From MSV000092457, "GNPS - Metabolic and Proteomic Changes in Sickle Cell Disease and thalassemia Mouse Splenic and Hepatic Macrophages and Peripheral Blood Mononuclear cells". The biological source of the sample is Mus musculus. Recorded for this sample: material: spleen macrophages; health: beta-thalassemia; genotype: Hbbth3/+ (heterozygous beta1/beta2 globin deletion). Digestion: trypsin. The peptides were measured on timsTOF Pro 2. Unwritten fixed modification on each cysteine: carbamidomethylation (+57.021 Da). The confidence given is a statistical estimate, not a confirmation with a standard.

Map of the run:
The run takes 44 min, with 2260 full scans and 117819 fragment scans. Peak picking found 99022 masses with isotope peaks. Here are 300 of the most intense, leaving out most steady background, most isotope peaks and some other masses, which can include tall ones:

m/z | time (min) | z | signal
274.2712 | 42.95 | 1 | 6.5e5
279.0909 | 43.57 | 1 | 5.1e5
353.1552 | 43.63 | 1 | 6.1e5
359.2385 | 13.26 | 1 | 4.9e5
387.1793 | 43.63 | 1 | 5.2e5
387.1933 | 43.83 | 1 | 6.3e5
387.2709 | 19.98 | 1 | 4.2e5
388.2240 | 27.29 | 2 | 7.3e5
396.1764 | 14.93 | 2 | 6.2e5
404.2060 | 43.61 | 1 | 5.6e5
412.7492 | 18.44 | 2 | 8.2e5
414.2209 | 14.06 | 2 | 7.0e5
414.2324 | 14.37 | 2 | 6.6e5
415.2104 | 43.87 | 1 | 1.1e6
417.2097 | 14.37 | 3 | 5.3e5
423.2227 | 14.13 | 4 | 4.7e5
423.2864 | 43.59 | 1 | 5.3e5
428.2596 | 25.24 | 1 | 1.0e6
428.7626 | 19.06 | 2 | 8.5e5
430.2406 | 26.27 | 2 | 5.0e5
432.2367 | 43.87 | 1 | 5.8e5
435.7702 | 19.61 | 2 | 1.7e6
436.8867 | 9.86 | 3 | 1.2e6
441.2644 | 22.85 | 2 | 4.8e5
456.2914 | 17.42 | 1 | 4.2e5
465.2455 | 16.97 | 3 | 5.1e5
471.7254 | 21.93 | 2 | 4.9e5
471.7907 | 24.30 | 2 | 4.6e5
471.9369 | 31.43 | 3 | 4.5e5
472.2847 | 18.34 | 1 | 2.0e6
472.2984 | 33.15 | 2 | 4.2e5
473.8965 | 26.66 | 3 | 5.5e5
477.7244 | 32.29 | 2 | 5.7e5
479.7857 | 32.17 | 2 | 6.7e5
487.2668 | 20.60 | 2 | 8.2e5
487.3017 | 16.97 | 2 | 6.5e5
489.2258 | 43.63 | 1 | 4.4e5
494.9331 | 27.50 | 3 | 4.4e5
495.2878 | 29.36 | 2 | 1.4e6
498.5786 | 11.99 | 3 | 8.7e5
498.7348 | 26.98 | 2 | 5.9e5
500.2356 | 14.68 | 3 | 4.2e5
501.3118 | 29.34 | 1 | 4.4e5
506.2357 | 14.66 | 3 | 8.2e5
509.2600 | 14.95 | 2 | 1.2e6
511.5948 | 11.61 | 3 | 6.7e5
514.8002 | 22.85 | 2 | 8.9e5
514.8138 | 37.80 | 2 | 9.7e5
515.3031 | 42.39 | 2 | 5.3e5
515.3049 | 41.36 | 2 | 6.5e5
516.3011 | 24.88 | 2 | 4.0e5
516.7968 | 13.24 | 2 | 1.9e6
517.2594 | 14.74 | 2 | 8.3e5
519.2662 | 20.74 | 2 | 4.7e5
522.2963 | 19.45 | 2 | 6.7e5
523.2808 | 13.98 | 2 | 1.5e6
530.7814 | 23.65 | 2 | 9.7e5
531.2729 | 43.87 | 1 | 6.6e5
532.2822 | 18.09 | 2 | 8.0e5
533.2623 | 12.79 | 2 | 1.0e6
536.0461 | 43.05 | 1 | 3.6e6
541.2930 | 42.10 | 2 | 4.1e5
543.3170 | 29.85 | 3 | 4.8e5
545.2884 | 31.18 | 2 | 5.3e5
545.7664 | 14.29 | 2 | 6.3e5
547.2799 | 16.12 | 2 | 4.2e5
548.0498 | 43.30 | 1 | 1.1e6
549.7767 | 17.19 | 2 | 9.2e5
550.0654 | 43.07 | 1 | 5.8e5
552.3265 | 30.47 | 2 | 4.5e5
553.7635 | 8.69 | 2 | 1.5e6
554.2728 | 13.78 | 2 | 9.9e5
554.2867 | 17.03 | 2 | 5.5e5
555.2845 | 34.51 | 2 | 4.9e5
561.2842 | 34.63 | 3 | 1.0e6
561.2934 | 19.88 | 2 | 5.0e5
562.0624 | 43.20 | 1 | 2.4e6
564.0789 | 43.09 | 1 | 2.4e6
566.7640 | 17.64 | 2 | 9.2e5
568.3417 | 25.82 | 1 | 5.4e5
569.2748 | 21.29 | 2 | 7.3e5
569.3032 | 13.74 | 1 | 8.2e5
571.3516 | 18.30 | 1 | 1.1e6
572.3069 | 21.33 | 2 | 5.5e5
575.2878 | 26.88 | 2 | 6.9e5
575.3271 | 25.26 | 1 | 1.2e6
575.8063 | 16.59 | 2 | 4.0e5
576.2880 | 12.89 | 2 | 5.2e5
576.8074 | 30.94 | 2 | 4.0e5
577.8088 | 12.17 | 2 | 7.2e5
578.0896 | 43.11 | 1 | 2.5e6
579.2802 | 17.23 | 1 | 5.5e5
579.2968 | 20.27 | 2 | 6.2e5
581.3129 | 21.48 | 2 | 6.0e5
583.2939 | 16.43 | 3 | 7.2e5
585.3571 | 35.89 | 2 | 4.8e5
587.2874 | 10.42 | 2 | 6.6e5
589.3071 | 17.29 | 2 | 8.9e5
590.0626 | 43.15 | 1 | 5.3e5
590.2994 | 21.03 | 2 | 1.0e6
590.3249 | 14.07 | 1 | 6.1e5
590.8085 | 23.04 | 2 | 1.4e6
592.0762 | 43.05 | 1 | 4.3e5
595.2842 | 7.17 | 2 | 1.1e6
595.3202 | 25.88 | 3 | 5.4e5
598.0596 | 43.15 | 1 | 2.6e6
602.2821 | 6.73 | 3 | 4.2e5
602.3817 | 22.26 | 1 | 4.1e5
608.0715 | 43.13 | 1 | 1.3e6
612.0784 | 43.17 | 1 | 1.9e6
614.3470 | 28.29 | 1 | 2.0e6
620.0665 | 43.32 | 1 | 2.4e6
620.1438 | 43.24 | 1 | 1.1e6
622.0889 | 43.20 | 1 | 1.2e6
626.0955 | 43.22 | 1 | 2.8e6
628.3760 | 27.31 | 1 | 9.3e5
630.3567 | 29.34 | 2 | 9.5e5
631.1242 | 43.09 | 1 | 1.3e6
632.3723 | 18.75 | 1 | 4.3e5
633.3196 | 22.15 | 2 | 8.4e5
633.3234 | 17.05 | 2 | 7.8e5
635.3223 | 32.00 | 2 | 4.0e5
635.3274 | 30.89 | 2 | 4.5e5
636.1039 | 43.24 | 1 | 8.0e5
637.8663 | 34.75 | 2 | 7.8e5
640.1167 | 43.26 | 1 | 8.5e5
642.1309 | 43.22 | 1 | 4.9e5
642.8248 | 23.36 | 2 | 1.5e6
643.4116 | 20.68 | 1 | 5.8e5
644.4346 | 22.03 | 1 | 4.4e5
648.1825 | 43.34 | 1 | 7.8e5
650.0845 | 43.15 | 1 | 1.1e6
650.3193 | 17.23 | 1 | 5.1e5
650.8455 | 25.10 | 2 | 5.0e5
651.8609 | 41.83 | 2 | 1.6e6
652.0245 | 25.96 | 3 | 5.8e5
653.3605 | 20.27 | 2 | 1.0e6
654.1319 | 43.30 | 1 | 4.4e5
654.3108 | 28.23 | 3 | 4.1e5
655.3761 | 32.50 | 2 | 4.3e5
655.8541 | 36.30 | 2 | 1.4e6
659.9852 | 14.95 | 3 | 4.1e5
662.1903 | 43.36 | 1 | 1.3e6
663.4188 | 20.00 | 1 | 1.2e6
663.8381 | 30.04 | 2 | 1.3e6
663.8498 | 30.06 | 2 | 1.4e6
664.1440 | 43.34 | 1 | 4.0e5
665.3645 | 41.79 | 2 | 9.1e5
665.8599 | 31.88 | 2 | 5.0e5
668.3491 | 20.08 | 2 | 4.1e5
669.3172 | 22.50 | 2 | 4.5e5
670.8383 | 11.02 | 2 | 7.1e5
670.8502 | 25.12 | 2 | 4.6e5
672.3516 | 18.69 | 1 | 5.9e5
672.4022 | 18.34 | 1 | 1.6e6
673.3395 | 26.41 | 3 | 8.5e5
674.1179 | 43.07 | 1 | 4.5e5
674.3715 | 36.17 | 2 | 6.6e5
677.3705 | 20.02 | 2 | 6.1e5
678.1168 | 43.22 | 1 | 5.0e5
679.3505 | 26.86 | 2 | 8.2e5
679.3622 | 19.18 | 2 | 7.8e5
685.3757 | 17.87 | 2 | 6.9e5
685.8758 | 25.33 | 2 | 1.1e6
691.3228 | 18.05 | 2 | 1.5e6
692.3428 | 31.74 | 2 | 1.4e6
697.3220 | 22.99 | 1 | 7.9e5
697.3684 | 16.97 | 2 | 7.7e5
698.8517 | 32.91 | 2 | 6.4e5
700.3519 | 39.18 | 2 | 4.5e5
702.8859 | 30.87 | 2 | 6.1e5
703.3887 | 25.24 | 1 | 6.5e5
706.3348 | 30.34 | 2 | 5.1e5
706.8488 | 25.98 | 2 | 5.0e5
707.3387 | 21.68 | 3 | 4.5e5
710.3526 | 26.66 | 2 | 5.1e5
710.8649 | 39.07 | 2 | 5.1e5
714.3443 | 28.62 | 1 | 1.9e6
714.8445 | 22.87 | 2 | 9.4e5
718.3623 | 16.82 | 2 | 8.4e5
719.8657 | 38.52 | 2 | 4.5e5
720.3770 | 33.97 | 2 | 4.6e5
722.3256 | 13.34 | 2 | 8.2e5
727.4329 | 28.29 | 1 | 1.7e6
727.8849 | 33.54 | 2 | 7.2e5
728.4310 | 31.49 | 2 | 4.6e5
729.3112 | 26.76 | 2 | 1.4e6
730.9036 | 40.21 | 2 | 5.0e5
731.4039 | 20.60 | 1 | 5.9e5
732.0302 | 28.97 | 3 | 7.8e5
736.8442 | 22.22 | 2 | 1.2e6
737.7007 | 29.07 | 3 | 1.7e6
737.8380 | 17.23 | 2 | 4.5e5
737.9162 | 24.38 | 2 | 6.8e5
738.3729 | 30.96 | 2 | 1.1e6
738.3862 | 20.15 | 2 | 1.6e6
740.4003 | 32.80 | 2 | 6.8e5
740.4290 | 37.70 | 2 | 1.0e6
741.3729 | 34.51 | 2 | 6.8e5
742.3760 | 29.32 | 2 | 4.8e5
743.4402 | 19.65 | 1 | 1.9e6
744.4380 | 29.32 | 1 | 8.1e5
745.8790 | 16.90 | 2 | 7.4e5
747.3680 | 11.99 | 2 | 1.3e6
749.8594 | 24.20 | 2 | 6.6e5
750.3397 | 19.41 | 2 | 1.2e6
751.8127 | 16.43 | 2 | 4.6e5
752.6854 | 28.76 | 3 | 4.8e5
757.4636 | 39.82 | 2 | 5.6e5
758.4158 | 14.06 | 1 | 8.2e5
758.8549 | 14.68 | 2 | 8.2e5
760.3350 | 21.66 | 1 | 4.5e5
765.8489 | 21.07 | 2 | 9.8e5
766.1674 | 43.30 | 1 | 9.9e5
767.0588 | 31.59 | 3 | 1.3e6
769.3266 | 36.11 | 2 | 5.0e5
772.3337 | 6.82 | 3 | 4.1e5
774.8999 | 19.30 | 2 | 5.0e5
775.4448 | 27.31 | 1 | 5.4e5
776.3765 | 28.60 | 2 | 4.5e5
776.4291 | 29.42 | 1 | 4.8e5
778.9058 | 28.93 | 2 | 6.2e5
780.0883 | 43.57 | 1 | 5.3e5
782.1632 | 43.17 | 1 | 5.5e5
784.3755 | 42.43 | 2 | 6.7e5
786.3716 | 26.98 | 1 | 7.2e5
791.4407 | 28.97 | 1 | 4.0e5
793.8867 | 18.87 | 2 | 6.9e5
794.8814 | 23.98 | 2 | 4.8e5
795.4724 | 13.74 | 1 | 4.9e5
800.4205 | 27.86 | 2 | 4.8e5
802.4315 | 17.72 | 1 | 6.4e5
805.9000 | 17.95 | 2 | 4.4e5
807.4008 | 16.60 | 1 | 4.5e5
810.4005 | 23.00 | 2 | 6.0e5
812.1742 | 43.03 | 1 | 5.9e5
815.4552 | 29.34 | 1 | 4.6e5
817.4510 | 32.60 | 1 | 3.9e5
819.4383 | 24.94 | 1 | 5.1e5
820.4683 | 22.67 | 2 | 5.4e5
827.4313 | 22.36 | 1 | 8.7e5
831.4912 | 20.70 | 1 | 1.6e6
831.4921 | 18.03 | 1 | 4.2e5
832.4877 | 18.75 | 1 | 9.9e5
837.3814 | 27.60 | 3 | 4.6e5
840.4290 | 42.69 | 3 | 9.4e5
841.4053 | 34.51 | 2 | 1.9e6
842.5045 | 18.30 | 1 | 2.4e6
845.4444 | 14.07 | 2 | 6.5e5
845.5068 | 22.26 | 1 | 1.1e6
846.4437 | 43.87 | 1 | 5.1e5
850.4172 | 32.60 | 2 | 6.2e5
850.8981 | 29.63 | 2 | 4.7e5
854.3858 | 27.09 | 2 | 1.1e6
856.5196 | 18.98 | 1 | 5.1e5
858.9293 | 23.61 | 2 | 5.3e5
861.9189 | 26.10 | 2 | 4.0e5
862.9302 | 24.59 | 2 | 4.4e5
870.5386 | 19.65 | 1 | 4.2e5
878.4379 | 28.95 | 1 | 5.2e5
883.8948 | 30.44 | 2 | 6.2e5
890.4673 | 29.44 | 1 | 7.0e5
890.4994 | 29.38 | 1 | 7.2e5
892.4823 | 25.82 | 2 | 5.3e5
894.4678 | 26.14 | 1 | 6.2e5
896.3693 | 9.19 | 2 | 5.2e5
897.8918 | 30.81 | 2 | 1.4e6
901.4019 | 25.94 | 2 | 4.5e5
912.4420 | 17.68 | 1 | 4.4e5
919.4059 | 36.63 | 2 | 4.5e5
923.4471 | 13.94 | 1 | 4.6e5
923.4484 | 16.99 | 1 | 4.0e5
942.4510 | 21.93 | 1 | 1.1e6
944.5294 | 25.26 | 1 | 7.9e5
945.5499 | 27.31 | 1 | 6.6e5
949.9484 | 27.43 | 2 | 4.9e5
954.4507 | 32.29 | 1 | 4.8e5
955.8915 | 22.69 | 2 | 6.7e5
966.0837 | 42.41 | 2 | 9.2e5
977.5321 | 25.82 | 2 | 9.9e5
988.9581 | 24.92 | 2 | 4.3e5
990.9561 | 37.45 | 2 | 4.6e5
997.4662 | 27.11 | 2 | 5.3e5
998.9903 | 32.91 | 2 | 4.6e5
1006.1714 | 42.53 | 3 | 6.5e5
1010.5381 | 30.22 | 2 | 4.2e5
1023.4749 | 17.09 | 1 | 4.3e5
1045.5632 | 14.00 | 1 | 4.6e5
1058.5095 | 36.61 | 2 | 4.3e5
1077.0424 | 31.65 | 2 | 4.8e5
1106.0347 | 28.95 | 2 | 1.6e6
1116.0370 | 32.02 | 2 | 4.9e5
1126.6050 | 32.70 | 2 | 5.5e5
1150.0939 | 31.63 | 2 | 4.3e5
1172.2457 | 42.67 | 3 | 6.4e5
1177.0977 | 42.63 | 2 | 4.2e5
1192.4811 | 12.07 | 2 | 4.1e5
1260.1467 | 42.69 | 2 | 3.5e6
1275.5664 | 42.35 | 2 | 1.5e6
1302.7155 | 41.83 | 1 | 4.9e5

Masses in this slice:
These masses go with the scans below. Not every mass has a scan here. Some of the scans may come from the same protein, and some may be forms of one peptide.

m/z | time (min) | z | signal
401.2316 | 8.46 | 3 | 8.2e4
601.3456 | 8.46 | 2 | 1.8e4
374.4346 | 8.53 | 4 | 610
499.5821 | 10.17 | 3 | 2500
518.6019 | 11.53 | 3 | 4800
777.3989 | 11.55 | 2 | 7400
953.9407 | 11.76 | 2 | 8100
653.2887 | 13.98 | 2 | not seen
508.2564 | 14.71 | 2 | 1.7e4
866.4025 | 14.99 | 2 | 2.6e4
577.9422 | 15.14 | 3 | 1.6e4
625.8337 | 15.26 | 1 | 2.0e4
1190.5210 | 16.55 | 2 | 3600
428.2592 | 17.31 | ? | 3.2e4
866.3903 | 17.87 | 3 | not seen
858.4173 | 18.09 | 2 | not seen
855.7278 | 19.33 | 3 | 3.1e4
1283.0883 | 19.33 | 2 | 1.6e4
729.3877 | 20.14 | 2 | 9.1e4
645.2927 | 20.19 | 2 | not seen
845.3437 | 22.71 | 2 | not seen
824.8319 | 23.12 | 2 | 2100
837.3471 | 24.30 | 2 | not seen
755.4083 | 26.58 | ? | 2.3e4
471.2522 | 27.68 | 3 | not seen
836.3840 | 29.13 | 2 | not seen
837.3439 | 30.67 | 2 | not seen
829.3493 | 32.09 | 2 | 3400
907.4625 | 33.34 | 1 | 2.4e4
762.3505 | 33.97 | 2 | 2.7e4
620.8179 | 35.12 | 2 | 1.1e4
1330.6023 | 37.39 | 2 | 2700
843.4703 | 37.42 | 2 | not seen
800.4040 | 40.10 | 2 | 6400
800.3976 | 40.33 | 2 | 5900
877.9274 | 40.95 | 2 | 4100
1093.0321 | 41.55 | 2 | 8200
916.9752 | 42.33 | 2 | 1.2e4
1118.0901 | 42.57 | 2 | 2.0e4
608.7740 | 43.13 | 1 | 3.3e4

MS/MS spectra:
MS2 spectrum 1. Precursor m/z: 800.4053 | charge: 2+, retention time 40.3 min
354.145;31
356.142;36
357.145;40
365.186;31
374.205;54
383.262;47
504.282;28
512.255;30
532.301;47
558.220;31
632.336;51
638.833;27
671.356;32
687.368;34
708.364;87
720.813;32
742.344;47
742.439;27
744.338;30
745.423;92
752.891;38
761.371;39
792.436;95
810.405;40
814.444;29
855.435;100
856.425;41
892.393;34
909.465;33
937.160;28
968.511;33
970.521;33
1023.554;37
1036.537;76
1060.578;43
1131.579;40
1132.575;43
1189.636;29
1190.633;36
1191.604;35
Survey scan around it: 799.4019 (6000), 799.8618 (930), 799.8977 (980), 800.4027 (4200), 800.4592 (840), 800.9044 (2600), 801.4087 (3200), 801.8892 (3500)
Annotation: 365.186 = y3, 512.255 = y4, 742.344 = y6, 855.435 = y7, 968.511 = y8, 1131.579 = y9, 671.356 = y11++, 356.142 = b3, 374.205 = int(PIY), 1132.575 = y9 isotope
Rank 1: EEPIYIITEFM(+15.99)AK
Confidence: 99%
Protein: Tyrosine-protein kinase Lyn (Lyn, P25911)

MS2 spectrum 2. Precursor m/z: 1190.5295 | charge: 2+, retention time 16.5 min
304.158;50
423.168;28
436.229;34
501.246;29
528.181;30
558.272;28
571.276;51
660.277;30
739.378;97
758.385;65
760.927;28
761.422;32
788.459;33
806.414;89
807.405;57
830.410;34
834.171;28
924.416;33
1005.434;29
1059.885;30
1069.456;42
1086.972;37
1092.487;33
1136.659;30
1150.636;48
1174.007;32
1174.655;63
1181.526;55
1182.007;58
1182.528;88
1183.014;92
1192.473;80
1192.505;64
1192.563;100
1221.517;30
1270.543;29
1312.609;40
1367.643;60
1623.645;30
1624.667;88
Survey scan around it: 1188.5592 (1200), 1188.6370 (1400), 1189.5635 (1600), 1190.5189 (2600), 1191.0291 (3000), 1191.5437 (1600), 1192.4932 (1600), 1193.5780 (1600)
Annotation: 304.158 = y2, 1005.434 = y8, 1092.487 = y9, 1221.517 = y10, 1623.645 = y14, 571.276 = b6, 739.378 = b8-H2O, 1270.543 = b13-H2O, 1181.526 = p-H2O++, 1182.007 = p-NH3++
Rank 1: LNQSGASVGTDEESDVTQEEER
Confidence: 90%
Protein: E3 SUMO-protein ligase RanBP2 (Ranbp2, Q9ERU9)

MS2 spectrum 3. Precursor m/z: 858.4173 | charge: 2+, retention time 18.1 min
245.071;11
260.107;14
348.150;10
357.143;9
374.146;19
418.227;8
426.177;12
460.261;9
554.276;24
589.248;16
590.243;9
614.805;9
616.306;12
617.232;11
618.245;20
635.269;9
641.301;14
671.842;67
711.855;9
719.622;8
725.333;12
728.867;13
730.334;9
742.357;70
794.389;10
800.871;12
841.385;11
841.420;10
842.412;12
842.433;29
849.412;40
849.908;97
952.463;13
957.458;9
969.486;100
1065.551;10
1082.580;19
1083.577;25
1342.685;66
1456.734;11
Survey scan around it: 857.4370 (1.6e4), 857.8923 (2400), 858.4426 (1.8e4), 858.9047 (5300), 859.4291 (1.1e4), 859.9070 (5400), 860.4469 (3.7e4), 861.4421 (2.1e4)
Annotation: 554.276 = y4, 641.301 = y5, 742.357 = y6, 841.420 = y7, 969.486 = y8, 1082.580 = y9, 1342.685 = y11, 671.842 = y11++, 1456.734 = y12, 728.867 = y12++, 794.389 = y13++, 260.107 = b2, 374.146 = b3, 725.333 = y6-NH3, 952.463 = y8-NH3, 1065.551 = y9-NH3, 614.805 = y10-NH3++, 617.232 = b5-NH3, 730.334 = b6-NH3, 957.458 = b8-NH3, 849.412 = p-H2O++, 849.908 = p-NH3++, 1083.577 = y9 isotope
Rank 1: QMNPYIQVTSHQNR
Confidence: 99%
Protein: Ubiquitin-like modifier-activating enzyme 1 (Uba1, Q02053)

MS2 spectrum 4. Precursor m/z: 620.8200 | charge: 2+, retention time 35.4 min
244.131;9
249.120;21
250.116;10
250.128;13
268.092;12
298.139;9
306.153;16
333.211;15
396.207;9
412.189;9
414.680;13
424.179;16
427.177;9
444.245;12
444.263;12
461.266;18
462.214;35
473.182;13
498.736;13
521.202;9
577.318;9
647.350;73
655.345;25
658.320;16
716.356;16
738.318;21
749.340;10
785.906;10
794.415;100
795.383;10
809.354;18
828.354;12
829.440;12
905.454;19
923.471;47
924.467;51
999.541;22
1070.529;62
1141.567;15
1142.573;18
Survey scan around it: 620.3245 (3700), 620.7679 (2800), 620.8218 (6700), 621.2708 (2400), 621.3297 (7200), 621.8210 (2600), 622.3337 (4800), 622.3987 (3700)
Annotation: 333.211 = y3, 461.266 = y4, 647.350 = y5, 794.415 = y6, 923.471 = y7, 1070.529 = y8, 1141.567 = y9, 444.245 = y4-NH3, 905.454 = y7-H2O, 462.214 = int(FWQ), 924.467 = y7 isotope, 1142.573 = y9 isotope
Rank 1: VAFEFWQVSK
Confidence: 99%
Protein: Low density lipoprotein receptor adapter protein 1 (Ldlrap1, Q8C142)

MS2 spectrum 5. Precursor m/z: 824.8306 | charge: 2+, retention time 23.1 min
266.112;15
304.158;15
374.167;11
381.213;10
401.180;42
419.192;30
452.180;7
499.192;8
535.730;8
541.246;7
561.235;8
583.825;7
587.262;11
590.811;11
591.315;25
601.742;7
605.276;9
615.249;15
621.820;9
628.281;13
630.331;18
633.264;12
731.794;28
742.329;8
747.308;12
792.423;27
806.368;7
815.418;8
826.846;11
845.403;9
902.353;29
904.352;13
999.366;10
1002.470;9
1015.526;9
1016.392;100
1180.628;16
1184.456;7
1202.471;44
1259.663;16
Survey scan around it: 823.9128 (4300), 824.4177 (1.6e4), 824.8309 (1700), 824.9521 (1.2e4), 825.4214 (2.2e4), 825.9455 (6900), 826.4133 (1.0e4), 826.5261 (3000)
Annotation: 381.213 = y3, 541.246 = y4, 628.281 = y5, 742.329 = y6, 902.353 = y7, 1016.392 = y8, 1202.471 = y9, 601.742 = y9++, 731.794 = y11++, 633.264 = b5, 747.308 = b6, 999.366 = y8-NH3, 1184.456 = y9-H2O, 266.112 = b3-H2O, 615.249 = b5-H2O, 605.276 = a5
Rank 1: EGPYWNCNSCSFK
Confidence: 99%
Protein: E3 SUMO-protein ligase RanBP2 (Ranbp2, Q9ERU9)

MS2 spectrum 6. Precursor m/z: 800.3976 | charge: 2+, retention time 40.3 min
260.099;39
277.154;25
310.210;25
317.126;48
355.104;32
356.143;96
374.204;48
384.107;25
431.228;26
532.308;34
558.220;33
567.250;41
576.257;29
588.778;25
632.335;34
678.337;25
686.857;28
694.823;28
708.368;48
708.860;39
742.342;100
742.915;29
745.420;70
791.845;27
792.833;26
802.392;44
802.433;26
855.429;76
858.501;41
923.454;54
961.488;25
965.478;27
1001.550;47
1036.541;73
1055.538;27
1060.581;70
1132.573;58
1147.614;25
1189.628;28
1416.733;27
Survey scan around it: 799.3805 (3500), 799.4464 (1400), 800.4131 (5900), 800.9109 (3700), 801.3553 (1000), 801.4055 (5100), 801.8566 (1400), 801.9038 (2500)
The same precursor as scan 1 and at about the same time. Shared peaks include that scan's b3, y6 and y7.
Annotation: 742.342 = y6, 855.429 = y7, 356.143 = b3
Rank 1: EEPIYIITEFM(+15.99)AK
Confidence: 90%
Protein: Tyrosine-protein kinase Lyn (Lyn, P25911)

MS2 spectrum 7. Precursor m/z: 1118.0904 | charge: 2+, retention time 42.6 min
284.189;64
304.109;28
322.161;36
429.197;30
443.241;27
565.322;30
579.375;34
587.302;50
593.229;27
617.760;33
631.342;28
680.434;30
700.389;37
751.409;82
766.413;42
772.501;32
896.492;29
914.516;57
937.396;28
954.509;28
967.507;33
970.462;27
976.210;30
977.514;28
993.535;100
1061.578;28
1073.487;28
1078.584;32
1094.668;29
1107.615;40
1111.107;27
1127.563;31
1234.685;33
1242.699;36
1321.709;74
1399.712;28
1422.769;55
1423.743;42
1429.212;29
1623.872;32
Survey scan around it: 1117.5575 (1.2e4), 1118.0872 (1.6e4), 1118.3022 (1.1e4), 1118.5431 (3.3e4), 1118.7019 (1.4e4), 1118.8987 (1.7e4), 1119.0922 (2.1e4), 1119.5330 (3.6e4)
Annotation: 751.409 = y6, 993.535 = y8, 1234.685 = y10, 1321.709 = y11, 1422.769 = y12, 700.389 = b7, 914.516 = b9, 1242.699 = b12, 967.507 = y17-H2O++, 896.492 = b9-H2O
Rank 1: GIILTDSLTSQLIENVSIYR
Confidence: 90%
Protein: Low density lipoprotein receptor adapter protein 1 (Ldlrap1, Q8C142)

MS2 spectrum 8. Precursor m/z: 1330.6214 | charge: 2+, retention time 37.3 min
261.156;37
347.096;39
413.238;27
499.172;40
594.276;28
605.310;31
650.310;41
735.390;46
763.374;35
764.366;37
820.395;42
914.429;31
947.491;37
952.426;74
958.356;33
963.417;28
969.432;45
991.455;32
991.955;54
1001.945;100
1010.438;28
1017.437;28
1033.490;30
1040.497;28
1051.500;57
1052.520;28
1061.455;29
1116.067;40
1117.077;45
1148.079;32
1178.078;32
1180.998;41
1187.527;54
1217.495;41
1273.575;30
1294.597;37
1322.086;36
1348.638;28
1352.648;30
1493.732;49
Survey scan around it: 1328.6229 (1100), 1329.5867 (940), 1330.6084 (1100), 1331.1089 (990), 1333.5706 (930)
Annotation: 605.310 = y5, 952.426 = y8, 1051.500 = y9, 1033.490 = y20++, 763.374 = b7, 820.395 = b8, 963.417 = b9-NH3
Rank 1: NFAM(+15.99)IGLGCGEGGEVVVTDMDTIEK as its M+2 isotope
Confidence: 75%
Protein: Ubiquitin-like modifier-activating enzyme 1 (Uba1, Q02053), if the peptide is right

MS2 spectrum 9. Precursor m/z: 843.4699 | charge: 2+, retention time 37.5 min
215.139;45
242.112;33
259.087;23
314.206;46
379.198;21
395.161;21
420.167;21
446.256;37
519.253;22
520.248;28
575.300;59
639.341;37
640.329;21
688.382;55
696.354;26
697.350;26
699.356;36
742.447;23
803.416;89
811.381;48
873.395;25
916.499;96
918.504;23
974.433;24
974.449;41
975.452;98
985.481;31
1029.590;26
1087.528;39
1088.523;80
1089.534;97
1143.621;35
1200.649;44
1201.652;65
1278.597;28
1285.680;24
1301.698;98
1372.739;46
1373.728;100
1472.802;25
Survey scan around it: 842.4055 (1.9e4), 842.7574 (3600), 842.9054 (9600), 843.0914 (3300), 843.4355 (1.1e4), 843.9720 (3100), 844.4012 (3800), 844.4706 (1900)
Annotation: 446.256 = y4, 575.300 = y5, 688.382 = y6, 803.416 = y7, 916.499 = y8, 1029.590 = y9, 1143.621 = y10, 1200.649 = y11, 1301.698 = y12, 1372.739 = y13, 215.139 = b2, 314.206 = b3, 639.341 = b7-H2O, 640.329 = b7-NH3, 1201.652 = y11 isotope
Rank 1: TLVATGNLLDLEEVAK
Confidence: 99%
Protein: Low density lipoprotein receptor adapter protein 1 (Ldlrap1, Q8C142)

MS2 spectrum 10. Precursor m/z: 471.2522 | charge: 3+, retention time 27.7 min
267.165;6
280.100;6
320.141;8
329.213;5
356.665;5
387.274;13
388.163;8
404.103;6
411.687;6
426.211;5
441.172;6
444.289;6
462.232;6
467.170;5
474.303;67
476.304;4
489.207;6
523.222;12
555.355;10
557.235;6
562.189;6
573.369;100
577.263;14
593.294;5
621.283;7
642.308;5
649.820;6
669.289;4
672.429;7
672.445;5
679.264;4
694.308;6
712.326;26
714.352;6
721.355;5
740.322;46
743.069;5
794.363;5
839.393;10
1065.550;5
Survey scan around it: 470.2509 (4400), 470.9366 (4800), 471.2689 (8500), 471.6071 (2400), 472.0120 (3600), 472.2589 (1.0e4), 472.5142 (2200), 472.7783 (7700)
Annotation: 387.274 = y3, 474.303 = y4, 573.369 = y5, 672.445 = y6, 1065.550 = y9, 462.232 = b4, 577.263 = b5, 740.322 = b6, 839.393 = b7, 555.355 = y5-H2O, 411.687 = b7-NH3++, 712.326 = a6
Rank 1: AFKDDYVVSLVR
Confidence: 99%
Protein: Large ribosomal subunit protein mL39 (Mrpl39, Q9JKF7)

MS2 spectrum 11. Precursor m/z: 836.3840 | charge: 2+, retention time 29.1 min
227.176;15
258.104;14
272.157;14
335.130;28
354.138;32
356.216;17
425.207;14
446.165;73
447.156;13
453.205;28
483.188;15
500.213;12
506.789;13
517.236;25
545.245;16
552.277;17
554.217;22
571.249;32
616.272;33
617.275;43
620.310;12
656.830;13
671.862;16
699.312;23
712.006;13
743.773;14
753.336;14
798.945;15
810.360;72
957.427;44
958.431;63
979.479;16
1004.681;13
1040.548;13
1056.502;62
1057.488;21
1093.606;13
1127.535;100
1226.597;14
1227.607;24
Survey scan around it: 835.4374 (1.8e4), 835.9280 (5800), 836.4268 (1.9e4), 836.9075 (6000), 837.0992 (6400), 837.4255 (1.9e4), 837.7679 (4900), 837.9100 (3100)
Annotation: 753.336 = y6, 810.360 = y7, 957.427 = y8, 1056.502 = y9, 1127.535 = y10, 1226.597 = y11, 446.165 = b4, 616.272 = b6
Rank 1: YD(-18.01)GQVAVFGSDFQEK
Confidence: 35%
Protein: Ubiquitin-like modifier-activating enzyme 1 (Uba1, Q02053), if the peptide is right

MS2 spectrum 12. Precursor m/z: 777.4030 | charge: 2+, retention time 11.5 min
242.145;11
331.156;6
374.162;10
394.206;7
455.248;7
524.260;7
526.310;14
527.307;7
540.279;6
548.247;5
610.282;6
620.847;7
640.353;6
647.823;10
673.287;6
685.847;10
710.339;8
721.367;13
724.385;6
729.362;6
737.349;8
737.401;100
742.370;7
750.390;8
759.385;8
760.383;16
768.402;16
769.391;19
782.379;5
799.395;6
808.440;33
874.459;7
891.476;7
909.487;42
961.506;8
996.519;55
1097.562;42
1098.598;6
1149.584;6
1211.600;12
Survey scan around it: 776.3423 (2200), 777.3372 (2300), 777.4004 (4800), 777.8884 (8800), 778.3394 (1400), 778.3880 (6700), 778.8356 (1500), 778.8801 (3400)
Annotation: 526.310 = y4, 640.353 = y5, 737.401 = y6, 808.440 = y7, 909.487 = y8, 455.248 = y8++, 996.519 = y9, 1097.562 = y10, 1211.600 = y11, 891.476 = y8-H2O, 647.823 = y12-H2O++, 540.279 = b6-H2O, 799.395 = b9-H2O, 768.402 = p-H2O++
Rank 1: ALGTNTSTAPNHTLR
Confidence: 99%
Protein: E3 SUMO-protein ligase RanBP2 (Ranbp2, Q9ERU9)

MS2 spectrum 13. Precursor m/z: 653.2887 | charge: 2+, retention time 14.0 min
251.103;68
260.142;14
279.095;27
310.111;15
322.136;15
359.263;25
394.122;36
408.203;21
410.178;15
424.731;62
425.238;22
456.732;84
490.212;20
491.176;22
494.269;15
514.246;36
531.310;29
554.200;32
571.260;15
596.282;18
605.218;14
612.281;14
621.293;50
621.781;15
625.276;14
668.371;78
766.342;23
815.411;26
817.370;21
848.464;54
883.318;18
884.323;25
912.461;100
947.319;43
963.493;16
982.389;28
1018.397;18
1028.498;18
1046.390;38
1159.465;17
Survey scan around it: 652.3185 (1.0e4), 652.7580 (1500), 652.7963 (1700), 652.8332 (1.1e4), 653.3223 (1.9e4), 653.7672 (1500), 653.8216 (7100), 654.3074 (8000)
Annotation: 359.263 = y3, 531.310 = y5, 668.371 = y6, 815.411 = y7, 408.203 = y7++, 912.461 = y8, 456.732 = y8++, 514.246 = y9++, 279.095 = b2, 394.122 = b3, 491.176 = b4, 947.319 = b8, 1046.390 = b9, 1159.465 = b10, 848.464 = y8-CH4SO, 424.731 = y8-CH4SO++, 883.318 = b8-CH4SO, 982.389 = b9-CH4SO, 251.103 = a2, 621.293 = p-CH4SO++, 310.111 = int(HGD), 554.200 = int(PM(+15.99)HGD)
Rank 1: DYDPM(+15.99)HGDVIK
Confidence: 99%
Protein: Tyrosine-protein kinase Lyn (Lyn, P25911)

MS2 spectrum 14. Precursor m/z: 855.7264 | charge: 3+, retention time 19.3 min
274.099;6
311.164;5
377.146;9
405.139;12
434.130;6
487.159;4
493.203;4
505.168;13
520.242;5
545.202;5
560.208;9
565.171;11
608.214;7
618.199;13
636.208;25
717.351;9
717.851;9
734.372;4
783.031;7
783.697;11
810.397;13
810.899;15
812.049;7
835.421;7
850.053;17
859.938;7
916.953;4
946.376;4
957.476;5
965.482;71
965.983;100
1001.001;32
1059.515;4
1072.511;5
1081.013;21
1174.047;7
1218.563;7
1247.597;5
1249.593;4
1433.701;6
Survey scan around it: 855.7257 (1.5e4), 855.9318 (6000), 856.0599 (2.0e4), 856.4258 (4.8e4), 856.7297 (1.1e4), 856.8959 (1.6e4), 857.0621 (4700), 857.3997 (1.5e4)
Annotation: 520.242 = y6, 734.372 = y8, 835.421 = y9, 1059.515 = y11, 1247.597 = y13, 1433.701 = y15, 717.351 = y15++, 810.397 = y17++, 859.938 = y18++, 916.953 = y19++, 965.482 = y20++, 1001.001 = y21++, 1081.013 = y22++, 1174.047 = y24++, 783.031 = y24+++, 812.049 = y25+++, 405.139 = b4, 565.171 = b5, 636.208 = b6, 946.376 = b9, 1072.511 = y22-NH3++, 618.199 = b6-H2O, 377.146 = a4, 608.214 = a6, 850.053 = p-NH3+++, 434.130 = int(SGEC), 717.851 = y15++ isotope, 810.899 = y17++ isotope, 965.983 = y20++ isotope
Rank 1: MSGECAPNVSVSVSTSHTTISGGGSR
Confidence: 99%
Protein: Keratin, type II cytoskeletal 1 (KRT1, P04264, Homo sapiens) (or a close relative), a common contaminant

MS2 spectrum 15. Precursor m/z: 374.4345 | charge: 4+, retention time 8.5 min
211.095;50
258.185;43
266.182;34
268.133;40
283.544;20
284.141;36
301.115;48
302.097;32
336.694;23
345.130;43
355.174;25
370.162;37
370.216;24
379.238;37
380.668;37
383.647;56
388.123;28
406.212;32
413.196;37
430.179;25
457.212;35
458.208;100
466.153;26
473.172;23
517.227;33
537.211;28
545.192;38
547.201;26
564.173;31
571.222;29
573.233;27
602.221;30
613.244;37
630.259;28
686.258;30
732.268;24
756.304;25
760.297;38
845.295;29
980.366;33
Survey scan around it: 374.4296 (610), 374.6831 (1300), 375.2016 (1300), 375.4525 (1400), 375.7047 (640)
Annotation: no assignments
Rank 1: unidentified

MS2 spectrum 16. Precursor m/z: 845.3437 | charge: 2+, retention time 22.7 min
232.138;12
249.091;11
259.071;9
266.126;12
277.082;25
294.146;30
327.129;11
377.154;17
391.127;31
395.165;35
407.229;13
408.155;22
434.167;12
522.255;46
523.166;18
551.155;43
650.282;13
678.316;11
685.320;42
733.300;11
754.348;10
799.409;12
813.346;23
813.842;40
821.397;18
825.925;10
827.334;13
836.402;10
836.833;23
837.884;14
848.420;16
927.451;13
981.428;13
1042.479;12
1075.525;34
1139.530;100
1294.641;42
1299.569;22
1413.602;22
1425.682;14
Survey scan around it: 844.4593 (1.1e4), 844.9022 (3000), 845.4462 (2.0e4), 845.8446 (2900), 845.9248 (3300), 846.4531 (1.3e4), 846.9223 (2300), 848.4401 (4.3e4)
Annotation: 294.146 = y2, 407.229 = y3, 522.255 = y4, 685.320 = y5, 927.451 = y7, 1042.479 = y8, 1139.530 = y9, 1299.569 = y10, 650.282 = y10++, 1413.602 = y11, 277.082 = b2, 391.127 = b3, 551.155 = b4, 1075.525 = y9-CH4SO, 259.071 = b2-H2O, 327.129 = b3-CH4SO, 249.091 = a2, 523.166 = a4, 813.346 = p-CH4SO++, 836.833 = p-NH3++, 733.300 = int(PDELYD), 813.842 = p-CH4SO++ isotope
Rank 1: M(+15.99)ENCPDELYDIM(+15.99)K
Confidence: 99%
Protein: Tyrosine-protein kinase Lyn (Lyn, P25911)

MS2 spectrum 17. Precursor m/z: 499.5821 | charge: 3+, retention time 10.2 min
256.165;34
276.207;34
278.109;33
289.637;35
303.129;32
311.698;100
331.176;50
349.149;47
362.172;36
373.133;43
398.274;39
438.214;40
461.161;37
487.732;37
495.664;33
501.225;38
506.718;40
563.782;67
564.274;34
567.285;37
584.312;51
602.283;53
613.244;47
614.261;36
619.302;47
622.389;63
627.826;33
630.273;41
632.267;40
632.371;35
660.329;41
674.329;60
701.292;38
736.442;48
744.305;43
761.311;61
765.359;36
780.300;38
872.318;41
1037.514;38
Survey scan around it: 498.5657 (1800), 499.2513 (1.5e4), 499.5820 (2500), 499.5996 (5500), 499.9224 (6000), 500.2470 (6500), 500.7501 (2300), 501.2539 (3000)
Annotation: 622.389 = y5, 311.698 = y5++, 736.442 = y6, 1037.514 = y9, 619.302 = y11++, 331.176 = b3, 632.267 = b6, 761.311 = b7, 614.261 = b6-H2O, 349.149 = int(NYA), 373.133 = int(AEDG)
Rank 1: MKAEDGENYAIKK
Confidence: 99%
Protein: Tubulin-specific chaperone A (Tbca, P48428)

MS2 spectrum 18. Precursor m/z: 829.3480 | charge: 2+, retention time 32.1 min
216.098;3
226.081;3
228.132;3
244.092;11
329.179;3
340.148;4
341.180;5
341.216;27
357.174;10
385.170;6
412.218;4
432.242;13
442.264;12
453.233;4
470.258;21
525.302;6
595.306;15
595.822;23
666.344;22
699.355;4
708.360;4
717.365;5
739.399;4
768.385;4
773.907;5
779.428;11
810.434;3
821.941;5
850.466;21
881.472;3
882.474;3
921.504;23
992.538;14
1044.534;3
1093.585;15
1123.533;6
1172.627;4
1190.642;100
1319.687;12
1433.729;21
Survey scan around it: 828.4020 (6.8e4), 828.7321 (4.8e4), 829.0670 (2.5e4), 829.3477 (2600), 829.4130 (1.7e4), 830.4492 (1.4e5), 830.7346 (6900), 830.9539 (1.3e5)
Annotation: 1123.533 = y9
Rank 1: MENCPDELYDIMK
Confidence: 60%
Protein: Tyrosine-protein kinase Lyn (Lyn, P25911), if the peptide is right

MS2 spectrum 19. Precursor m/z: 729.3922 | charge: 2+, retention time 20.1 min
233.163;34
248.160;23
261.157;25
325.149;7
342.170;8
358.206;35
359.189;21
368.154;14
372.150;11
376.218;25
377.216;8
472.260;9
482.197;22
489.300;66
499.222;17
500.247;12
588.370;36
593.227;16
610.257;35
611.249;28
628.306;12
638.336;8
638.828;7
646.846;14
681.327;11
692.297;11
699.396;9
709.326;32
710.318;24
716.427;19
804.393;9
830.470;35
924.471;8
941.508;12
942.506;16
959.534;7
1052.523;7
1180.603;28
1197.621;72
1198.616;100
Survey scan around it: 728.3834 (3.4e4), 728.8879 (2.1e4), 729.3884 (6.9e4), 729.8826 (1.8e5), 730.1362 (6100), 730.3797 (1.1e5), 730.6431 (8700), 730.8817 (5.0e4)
Annotation: 248.160 = y2, 376.218 = y3, 489.300 = y4, 588.370 = y5, 716.427 = y6, 830.470 = y7, 1197.621 = y10, 261.157 = b2, 500.247 = b4, 628.306 = b5, 358.206 = y3-H2O, 359.189 = y3-NH3, 699.396 = y6-NH3, 941.508 = y8-NH3, 1180.603 = y10-NH3, 646.846 = y11-H2O++, 233.163 = a2, 368.154 = int(E(-18.01)QQ), 482.197 = int(E(-18.01)QQN), 499.222 = int(QQNQ), 1198.616 = y10 isotope
Rank 1: FLE(-18.01)QQNQVLQTK
Confidence: 90%
Protein: Keratin, type II cytoskeletal 1 (KRT1, P04264, Homo sapiens) (or a close relative), a common contaminant

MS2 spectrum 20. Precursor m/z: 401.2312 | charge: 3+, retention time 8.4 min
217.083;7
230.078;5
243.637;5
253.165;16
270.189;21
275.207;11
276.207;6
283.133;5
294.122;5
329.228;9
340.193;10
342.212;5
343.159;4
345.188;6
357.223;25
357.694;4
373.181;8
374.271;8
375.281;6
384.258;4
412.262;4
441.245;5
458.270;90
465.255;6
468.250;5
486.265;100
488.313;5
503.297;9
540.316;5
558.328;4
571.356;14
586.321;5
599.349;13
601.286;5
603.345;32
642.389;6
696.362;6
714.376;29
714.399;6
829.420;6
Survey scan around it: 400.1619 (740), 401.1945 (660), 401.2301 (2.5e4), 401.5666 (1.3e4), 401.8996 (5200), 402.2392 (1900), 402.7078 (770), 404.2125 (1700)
Annotation: 275.207 = y2, 374.271 = y3, 488.313 = y4, 603.345 = y5, 270.189 = b2, 357.223 = b3, 486.265 = b4, 243.637 = b4++, 599.349 = b5, 714.376 = b6, 357.694 = b6++, 586.321 = y5-NH3, 253.165 = b2-NH3, 340.193 = b3-NH3, 468.250 = b4-H2O, 696.362 = b6-H2O, 329.228 = a3, 458.270 = a4, 571.356 = a5, 217.083 = int(SE), 230.078 = int(DN), 342.212 = int(NVK), 343.159 = int(IDN), 373.181 = int(RSE)
Rank 1: LRSEIDNVKK
Confidence: 99%
Protein: Keratin, type II cytoskeletal 1 (KRT1, P04264, Homo sapiens) (or a close relative), a common contaminant

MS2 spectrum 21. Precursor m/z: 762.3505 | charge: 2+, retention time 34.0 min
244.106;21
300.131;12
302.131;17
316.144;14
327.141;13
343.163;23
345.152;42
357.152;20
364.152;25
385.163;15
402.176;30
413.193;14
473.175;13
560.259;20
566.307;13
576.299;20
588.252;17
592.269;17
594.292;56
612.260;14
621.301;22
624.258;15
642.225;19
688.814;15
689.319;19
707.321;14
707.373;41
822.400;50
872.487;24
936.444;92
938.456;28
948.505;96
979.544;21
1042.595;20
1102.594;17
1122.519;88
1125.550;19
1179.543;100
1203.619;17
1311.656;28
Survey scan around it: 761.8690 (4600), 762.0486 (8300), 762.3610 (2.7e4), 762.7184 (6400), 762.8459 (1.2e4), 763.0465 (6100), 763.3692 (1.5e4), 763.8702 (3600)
Annotation: 594.292 = y5, 707.373 = y6, 822.400 = y7, 936.444 = y8, 1122.519 = y9, 1179.543 = y10, 345.152 = b3, 402.176 = b4, 588.252 = b5, 327.141 = b3-H2O, 560.259 = a5, 244.106 = int(GW), 343.163 = int(NDI), 473.175 = int(GWND)
Rank 1: TGWGWNDISCSLK
Confidence: 99%
Protein: C-type lectin domain family 4 member A (Clec4a, Q9QZ15)

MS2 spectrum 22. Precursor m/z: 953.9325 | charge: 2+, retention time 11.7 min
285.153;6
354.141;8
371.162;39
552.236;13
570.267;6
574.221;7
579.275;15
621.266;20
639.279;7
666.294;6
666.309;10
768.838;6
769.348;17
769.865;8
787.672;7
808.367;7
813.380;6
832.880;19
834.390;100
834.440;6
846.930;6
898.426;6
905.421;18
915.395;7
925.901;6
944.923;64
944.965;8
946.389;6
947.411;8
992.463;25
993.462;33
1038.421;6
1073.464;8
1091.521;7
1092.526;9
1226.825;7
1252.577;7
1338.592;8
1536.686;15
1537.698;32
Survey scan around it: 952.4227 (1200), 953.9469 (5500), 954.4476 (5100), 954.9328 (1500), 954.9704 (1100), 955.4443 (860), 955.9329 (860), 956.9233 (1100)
Annotation: 579.275 = y5, 666.309 = y6, 834.390 = y8, 905.421 = y9, 992.463 = y10, 1091.521 = y11, 1338.592 = y13, 1536.686 = y15, 768.838 = y15++, 832.880 = y16++, 371.162 = b3, 915.395 = b8, 1073.464 = b10, 354.141 = b3-NH3, 552.236 = b5-NH3, 639.279 = b6-NH3, 944.923 = p-H2O++, 1092.526 = y11 isotope
Rank 1: QNQPTSCVSAPASSETSR
Confidence: 99%
Protein: E3 SUMO-protein ligase RanBP2 (Ranbp2, Q9ERU9)

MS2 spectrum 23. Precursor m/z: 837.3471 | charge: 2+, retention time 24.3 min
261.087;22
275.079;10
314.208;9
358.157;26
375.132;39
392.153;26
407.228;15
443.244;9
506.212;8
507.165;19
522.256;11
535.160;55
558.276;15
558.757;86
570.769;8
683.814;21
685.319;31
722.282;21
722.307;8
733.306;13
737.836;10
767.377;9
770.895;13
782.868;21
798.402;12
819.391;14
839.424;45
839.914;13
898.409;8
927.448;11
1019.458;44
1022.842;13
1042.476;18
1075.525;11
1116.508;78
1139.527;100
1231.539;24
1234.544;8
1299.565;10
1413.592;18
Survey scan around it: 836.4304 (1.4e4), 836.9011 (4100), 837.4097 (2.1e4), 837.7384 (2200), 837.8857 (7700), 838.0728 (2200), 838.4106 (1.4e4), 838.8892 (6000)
Compared with scan 16, this peptide measures about 15.99 Da lighter. Shared peaks include that scan's y3, y4, y5, y7, y8, y9, y10 and y11. Shifted by that mass: that scan's b2 to 261.087, b3 to 375.132, b4 to 535.160.
Annotation: 407.228 = y3, 522.256 = y4, 685.319 = y5, 798.402 = y6, 927.448 = y7, 1042.476 = y8, 1139.527 = y9, 1299.565 = y10, 1413.592 = y11, 261.087 = b2, 375.132 = b3, 535.160 = b4, 1075.525 = y9-CH4SO, 507.165 = a4, 358.157 = int(DEL)
Rank 1: MENCPDELYDIM(+15.99)K
Confidence: 99%
Protein: Tyrosine-protein kinase Lyn (Lyn, P25911)

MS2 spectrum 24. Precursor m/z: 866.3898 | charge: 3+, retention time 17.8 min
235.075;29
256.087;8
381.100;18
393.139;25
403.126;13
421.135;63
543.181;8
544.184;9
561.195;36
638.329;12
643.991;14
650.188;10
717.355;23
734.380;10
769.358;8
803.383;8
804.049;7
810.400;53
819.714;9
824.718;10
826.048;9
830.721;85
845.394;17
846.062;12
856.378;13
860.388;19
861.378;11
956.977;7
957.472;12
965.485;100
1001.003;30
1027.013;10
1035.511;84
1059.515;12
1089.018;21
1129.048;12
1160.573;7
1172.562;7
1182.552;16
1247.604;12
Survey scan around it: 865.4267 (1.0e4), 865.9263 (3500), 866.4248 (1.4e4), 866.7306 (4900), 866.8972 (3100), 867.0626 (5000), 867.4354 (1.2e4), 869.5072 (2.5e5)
Annotation: no assignments
Rank 1: no reliable match

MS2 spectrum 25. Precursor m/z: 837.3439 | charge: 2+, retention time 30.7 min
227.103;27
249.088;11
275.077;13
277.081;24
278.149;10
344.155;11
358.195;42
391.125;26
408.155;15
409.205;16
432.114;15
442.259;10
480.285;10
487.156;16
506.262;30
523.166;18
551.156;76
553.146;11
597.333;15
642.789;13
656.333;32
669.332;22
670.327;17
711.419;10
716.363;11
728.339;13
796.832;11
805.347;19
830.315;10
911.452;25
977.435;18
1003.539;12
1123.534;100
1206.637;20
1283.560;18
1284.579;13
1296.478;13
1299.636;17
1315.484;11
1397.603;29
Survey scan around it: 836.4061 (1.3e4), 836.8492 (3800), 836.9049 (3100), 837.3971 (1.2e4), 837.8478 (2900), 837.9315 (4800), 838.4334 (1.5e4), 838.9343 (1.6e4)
Relative to scan 16, this peptide measures about 16.00 Da lighter. Recurring here: scan 16's b2, b3 and b4. Moved by the same mass: scan 16's y2 to 278.149, y4 to 506.262, y5 to 669.332, y7 to 911.452, y9 to 1123.534.
Annotation: 278.149 = y2, 506.262 = y4, 669.332 = y5, 911.452 = y7, 1123.534 = y9, 1283.560 = y10, 1397.603 = y11, 277.081 = b2, 391.125 = b3, 551.156 = b4, 487.156 = b4-CH4SO, 249.088 = a2, 523.166 = a4, 805.347 = p-CH4SO++
Rank 1: M(+15.99)ENCPDELYDIMK
Confidence: 99%
Protein: Tyrosine-protein kinase Lyn (Lyn, P25911)

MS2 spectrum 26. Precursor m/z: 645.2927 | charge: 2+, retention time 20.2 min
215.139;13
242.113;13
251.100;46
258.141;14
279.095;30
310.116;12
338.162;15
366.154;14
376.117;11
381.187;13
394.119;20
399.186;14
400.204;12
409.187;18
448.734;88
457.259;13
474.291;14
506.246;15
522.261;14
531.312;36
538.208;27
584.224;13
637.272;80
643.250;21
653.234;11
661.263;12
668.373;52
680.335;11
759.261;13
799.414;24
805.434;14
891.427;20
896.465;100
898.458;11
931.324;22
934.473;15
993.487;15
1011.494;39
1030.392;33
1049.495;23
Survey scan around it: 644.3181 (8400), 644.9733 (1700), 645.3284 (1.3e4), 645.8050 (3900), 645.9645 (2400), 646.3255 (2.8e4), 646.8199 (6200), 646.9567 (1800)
Compared with scan 13, the neutral mass is about 15.99 Da lighter. The peaks in common include that scan's b2, b3, y5 and y6. Moved by the same mass, divided by the ion's charge: that scan's b8 to 931.324, b9 to 1030.392, y7 to 799.414, y7++ to 400.204, y8 to 896.465.
Annotation: 474.291 = y4, 531.312 = y5, 668.373 = y6, 799.414 = y7, 400.204 = y7++, 896.465 = y8, 448.734 = y8++, 1011.494 = y9, 506.246 = y9++, 279.095 = b2, 394.119 = b3, 931.324 = b8, 1030.392 = b9, 457.259 = y4-NH3, 993.487 = y9-H2O, 376.117 = b3-H2O, 251.100 = a2, 310.116 = int(HGD), 538.208 = int(PMHGD), 637.272 = int(PMHGDV)
Rank 1: DYDPMHGDVIK
Confidence: 99%
Protein: Tyrosine-protein kinase Lyn (Lyn, P25911)

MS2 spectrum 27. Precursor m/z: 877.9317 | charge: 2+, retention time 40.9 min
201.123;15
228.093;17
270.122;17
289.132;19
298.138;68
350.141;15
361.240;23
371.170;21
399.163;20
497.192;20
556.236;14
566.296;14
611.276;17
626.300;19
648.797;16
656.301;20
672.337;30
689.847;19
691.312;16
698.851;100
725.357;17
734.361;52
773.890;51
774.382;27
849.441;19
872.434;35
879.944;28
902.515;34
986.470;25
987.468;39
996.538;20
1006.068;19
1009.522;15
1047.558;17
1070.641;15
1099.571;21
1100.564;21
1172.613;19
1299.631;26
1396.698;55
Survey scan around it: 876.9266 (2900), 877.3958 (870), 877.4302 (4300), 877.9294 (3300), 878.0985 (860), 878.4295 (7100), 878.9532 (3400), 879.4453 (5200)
Annotation: 361.240 = y3, 725.357 = y6, 872.434 = y7, 986.470 = y8, 1099.571 = y9, 1299.631 = y11, 1396.698 = y12, 698.851 = y12++, 734.361 = y13++, 656.301 = b6, 689.847 = y12-H2O++, 270.122 = b2-H2O, 298.138 = int(APE)
Rank 1: WTAPEAINFGCFTIK
Confidence: 99%
Protein: Tyrosine-protein kinase Lyn (Lyn, P25911)

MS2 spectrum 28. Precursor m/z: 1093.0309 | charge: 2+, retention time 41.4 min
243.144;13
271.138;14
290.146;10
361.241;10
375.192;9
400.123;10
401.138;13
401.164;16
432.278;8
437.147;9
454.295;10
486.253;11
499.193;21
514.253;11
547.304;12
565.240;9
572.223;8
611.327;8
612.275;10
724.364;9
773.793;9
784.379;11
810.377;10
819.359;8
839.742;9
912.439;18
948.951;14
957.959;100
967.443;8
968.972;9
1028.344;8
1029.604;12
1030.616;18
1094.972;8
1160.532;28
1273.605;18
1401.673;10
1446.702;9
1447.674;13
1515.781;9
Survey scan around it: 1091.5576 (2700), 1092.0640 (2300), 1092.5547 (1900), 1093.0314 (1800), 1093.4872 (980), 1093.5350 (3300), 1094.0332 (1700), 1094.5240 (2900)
Annotation: 361.241 = y3, 432.278 = y4, 547.304 = y5, 1160.532 = y9, 1273.605 = y10, 1401.673 = y11, 957.959 = y16++, 271.138 = b3, 784.379 = b8, 912.439 = b9, 948.951 = y16-H2O++, 243.144 = a3, 401.164 = int(PSSE)
Rank 1: GNVPSSELQIYTW(+31.99)MDATLK
Confidence: 20%
Could also be: GNVPSSELQIYTWM(+31.99)DATLK - 15%
Protein: Histone deacetylase complex subunit SAP18 (Sap18, O55128), if the peptide is right

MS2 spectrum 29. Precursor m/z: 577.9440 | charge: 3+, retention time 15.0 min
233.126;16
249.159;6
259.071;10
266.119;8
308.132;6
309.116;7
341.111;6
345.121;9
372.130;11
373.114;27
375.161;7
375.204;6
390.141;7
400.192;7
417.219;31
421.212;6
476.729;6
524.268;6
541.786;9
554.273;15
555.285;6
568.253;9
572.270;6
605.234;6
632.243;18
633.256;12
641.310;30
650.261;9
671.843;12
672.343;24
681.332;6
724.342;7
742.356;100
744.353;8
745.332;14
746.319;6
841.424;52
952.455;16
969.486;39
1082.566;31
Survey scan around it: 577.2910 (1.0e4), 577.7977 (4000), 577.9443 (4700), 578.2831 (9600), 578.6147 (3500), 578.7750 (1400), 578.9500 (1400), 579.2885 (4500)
Relative to scan 3, the neutral mass is about 15.99 Da heavier. The peaks in common include scan 3's y4, y5, y6, y7, y8, y9 and y11++. Shifted by that mass: that scan's b3 to 390.141.
Annotation: 417.219 = y3, 554.273 = y4, 641.310 = y5, 742.356 = y6, 841.424 = y7, 421.212 = y7++, 969.486 = y8, 1082.566 = y9, 541.786 = y9++, 671.843 = y11++, 390.141 = b3, 650.261 = b5, 400.192 = y3-NH3, 724.342 = y6-H2O, 952.455 = y8-NH3, 476.729 = y8-NH3++, 259.071 = b2-NH3, 372.130 = b3-H2O, 373.114 = b3-NH3, 632.243 = b5-H2O, 745.332 = b6-H2O, 746.319 = b6-NH3, 572.270 = p-NH3+++
Rank 1: QM(+15.99)NPYIQVTSHQNR
Confidence: 99%
Protein: Ubiquitin-like modifier-activating enzyme 1 (Uba1, Q02053)

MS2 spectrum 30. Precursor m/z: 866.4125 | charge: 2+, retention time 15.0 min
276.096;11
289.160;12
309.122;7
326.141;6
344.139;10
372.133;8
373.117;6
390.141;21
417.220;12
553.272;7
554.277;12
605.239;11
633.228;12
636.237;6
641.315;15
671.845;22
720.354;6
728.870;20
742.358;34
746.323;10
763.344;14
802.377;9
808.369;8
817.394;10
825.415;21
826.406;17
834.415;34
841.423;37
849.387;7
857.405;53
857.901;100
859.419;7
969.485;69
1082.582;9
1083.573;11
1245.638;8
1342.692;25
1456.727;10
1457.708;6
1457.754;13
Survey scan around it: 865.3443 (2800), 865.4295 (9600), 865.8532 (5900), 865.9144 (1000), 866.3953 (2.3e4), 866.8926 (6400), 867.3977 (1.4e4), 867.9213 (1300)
Same neutral mass as scan 29, at another charge and at about the same time. The peaks in common include that scan's y3, y4, y5, y6, y7, y8, y9 and y11++.
Annotation: 289.160 = y2, 417.220 = y3, 554.277 = y4, 641.315 = y5, 742.358 = y6, 841.423 = y7, 969.485 = y8, 1082.582 = y9, 1245.638 = y10, 1342.692 = y11, 671.845 = y11++, 1456.727 = y12, 728.870 = y12++, 802.377 = y13++, 390.141 = b3, 763.344 = b6, 720.354 = y12-NH3++, 372.133 = b3-H2O, 373.117 = b3-NH3, 633.228 = b5-NH3, 746.323 = b6-NH3, 834.415 = p-CH4SO++, 857.405 = p-H2O++, 857.901 = p-NH3++
Rank 1: QM(+15.99)NPYIQVTSHQNR
Confidence: 99%
Protein: Ubiquitin-like modifier-activating enzyme 1 (Uba1, Q02053)

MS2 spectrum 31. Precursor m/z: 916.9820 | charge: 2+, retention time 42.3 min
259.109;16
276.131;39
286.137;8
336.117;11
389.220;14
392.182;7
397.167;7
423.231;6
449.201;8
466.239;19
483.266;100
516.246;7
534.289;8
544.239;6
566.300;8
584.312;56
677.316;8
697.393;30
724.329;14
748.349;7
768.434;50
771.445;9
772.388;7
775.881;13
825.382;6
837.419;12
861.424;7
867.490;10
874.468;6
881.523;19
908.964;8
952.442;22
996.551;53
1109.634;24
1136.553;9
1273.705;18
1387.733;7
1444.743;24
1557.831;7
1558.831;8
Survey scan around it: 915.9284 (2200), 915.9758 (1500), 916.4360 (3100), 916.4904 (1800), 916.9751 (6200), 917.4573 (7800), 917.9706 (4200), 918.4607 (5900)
Annotation: 483.266 = y4, 584.312 = y5, 697.393 = y6, 768.434 = y7, 881.523 = y8, 996.551 = y9, 1109.634 = y10, 1387.733 = y12, 1444.743 = y13, 1557.831 = y14, 276.131 = b2, 389.220 = b3, 724.329 = b6, 837.419 = b7, 952.442 = b8, 1136.553 = b10, 466.239 = y4-NH3, 566.300 = y5-H2O, 259.109 = b2-NH3, 544.239 = b5-NH3, 336.117 = int(GDY), 392.182 = int(DYL), 449.201 = int(IGDY), 1558.831 = y14 isotope
Rank 1: FQIGDYLDIAITPPNR
Confidence: 99%
Protein: Histone deacetylase complex subunit SAP18 (Sap18, O55128)

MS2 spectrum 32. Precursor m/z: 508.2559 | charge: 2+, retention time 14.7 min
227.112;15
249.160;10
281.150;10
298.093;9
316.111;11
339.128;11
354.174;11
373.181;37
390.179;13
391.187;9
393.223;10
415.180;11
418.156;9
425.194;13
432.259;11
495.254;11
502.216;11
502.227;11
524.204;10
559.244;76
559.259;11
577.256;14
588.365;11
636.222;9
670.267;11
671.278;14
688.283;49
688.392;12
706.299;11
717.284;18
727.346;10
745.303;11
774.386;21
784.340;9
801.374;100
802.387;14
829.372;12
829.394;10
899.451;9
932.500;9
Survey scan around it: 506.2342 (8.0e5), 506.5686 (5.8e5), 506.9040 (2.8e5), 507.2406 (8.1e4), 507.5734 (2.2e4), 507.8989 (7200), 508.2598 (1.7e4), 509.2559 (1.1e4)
Annotation: no assignments
Rank 1: no peptide assigned

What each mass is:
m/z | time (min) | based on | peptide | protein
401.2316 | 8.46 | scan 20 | LRSEIDNVKK | KRT1 of Homo sapiens (or a close relative), a contaminant
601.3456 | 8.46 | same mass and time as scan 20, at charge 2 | LRSEIDNVKK | KRT1 of Homo sapiens (or a close relative), a contaminant
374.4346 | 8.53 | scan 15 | unknown | -
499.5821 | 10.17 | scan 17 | MKAEDGENYAIKK | Tbca
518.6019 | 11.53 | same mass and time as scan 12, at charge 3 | ALGTNTSTAPNHTLR | Ranbp2
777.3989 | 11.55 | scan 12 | ALGTNTSTAPNHTLR | Ranbp2
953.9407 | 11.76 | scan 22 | QNQPTSCVSAPASSETSR | Ranbp2
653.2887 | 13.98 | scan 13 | DYDPM(+15.99)HGDVIK | Lyn
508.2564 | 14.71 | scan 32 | unknown | -
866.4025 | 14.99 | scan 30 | QM(+15.99)NPYIQVTSHQNR | Uba1
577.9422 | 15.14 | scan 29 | QM(+15.99)NPYIQVTSHQNR | Uba1
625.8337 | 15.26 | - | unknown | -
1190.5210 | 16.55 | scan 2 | LNQSGASVGTDEESDVTQEEER | Ranbp2
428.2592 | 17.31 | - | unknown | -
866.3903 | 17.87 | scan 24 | unknown | -
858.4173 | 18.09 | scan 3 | QMNPYIQVTSHQNR | Uba1
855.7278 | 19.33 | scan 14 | MSGECAPNVSVSVSTSHTTISGGGSR | KRT1 of Homo sapiens (or a close relative), a contaminant
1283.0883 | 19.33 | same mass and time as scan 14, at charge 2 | MSGECAPNVSVSVSTSHTTISGGGSR | KRT1 of Homo sapiens (or a close relative), a contaminant
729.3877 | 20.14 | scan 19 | FLE(-18.01)QQNQVLQTK | KRT1 of Homo sapiens (or a close relative), a contaminant
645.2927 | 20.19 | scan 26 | DYDPMHGDVIK | Lyn
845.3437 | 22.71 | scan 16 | M(+15.99)ENCPDELYDIM(+15.99)K | Lyn
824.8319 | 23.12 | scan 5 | EGPYWNCNSCSFK | Ranbp2
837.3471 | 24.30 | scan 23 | MENCPDELYDIM(+15.99)K | Lyn
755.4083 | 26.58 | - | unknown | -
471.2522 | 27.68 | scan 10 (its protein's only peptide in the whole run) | AFKDDYVVSLVR | Mrpl39 (rests on one peptide)
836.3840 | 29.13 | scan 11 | YD(-18.01)GQVAVFGSDFQEK (only a guess) | Uba1, if the peptide is right
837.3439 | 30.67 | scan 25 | M(+15.99)ENCPDELYDIMK | Lyn
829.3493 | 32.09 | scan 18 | MENCPDELYDIMK (uncertain) | Lyn, if the peptide is right
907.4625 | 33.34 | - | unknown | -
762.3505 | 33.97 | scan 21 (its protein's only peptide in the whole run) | TGWGWNDISCSLK | Clec4a (rests on one peptide)
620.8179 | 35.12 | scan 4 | VAFEFWQVSK | Ldlrap1
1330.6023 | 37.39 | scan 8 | NFAM(+15.99)IGLGCGEGGEVVVTDMDTIEK as its M+2 isotope (uncertain) | Uba1, if the peptide is right
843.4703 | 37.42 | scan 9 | TLVATGNLLDLEEVAK | Ldlrap1
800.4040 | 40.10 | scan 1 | EEPIYIITEFM(+15.99)AK | Lyn
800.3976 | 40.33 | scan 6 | EEPIYIITEFM(+15.99)AK | Lyn
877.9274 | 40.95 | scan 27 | WTAPEAINFGCFTIK | Lyn
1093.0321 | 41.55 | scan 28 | GNVPSSELQIYTW(+31.99)MDATLK (only a guess) | Sap18, if the peptide is right
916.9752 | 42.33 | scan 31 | FQIGDYLDIAITPPNR | Sap18
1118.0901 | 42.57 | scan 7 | GIILTDSLTSQLIENVSIYR | Ldlrap1
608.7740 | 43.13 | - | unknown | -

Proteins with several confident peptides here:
- Scans 1, 6, 13, 16, 23, 25, 26 and 27: 4 peptides of Tyrosine-protein kinase Lyn (Lyn, P25911). These scans cover residues 171-181, 312-324, 409-423 and 465-477 of its 512 residues. Scan 18 may belong here too.
- Scans 2, 5, 12 and 22: 4 peptides of E3 SUMO-protein ligase RanBP2 (Ranbp2, Q9ERU9). These scans cover residues 1301-1315, 1346-1358, 1587-1604 and 2121-2142 of its 3053 residues.
- Scans 4, 7 and 9: 3 peptides of Low density lipoprotein receptor adapter protein 1 (Ldlrap1, Q8C142). These scans cover residues 95-114, 166-175 and 204-219 of its 308 residues.
- Scans 14, 19 and 20: 3 peptides of Keratin, type II cytoskeletal 1 (KRT1, P04264, Homo sapiens), a common contaminant. These scans cover residues 200-211, 408-417 and 493-518 of its 644 residues. 1 of the peptides could also come from a close relative.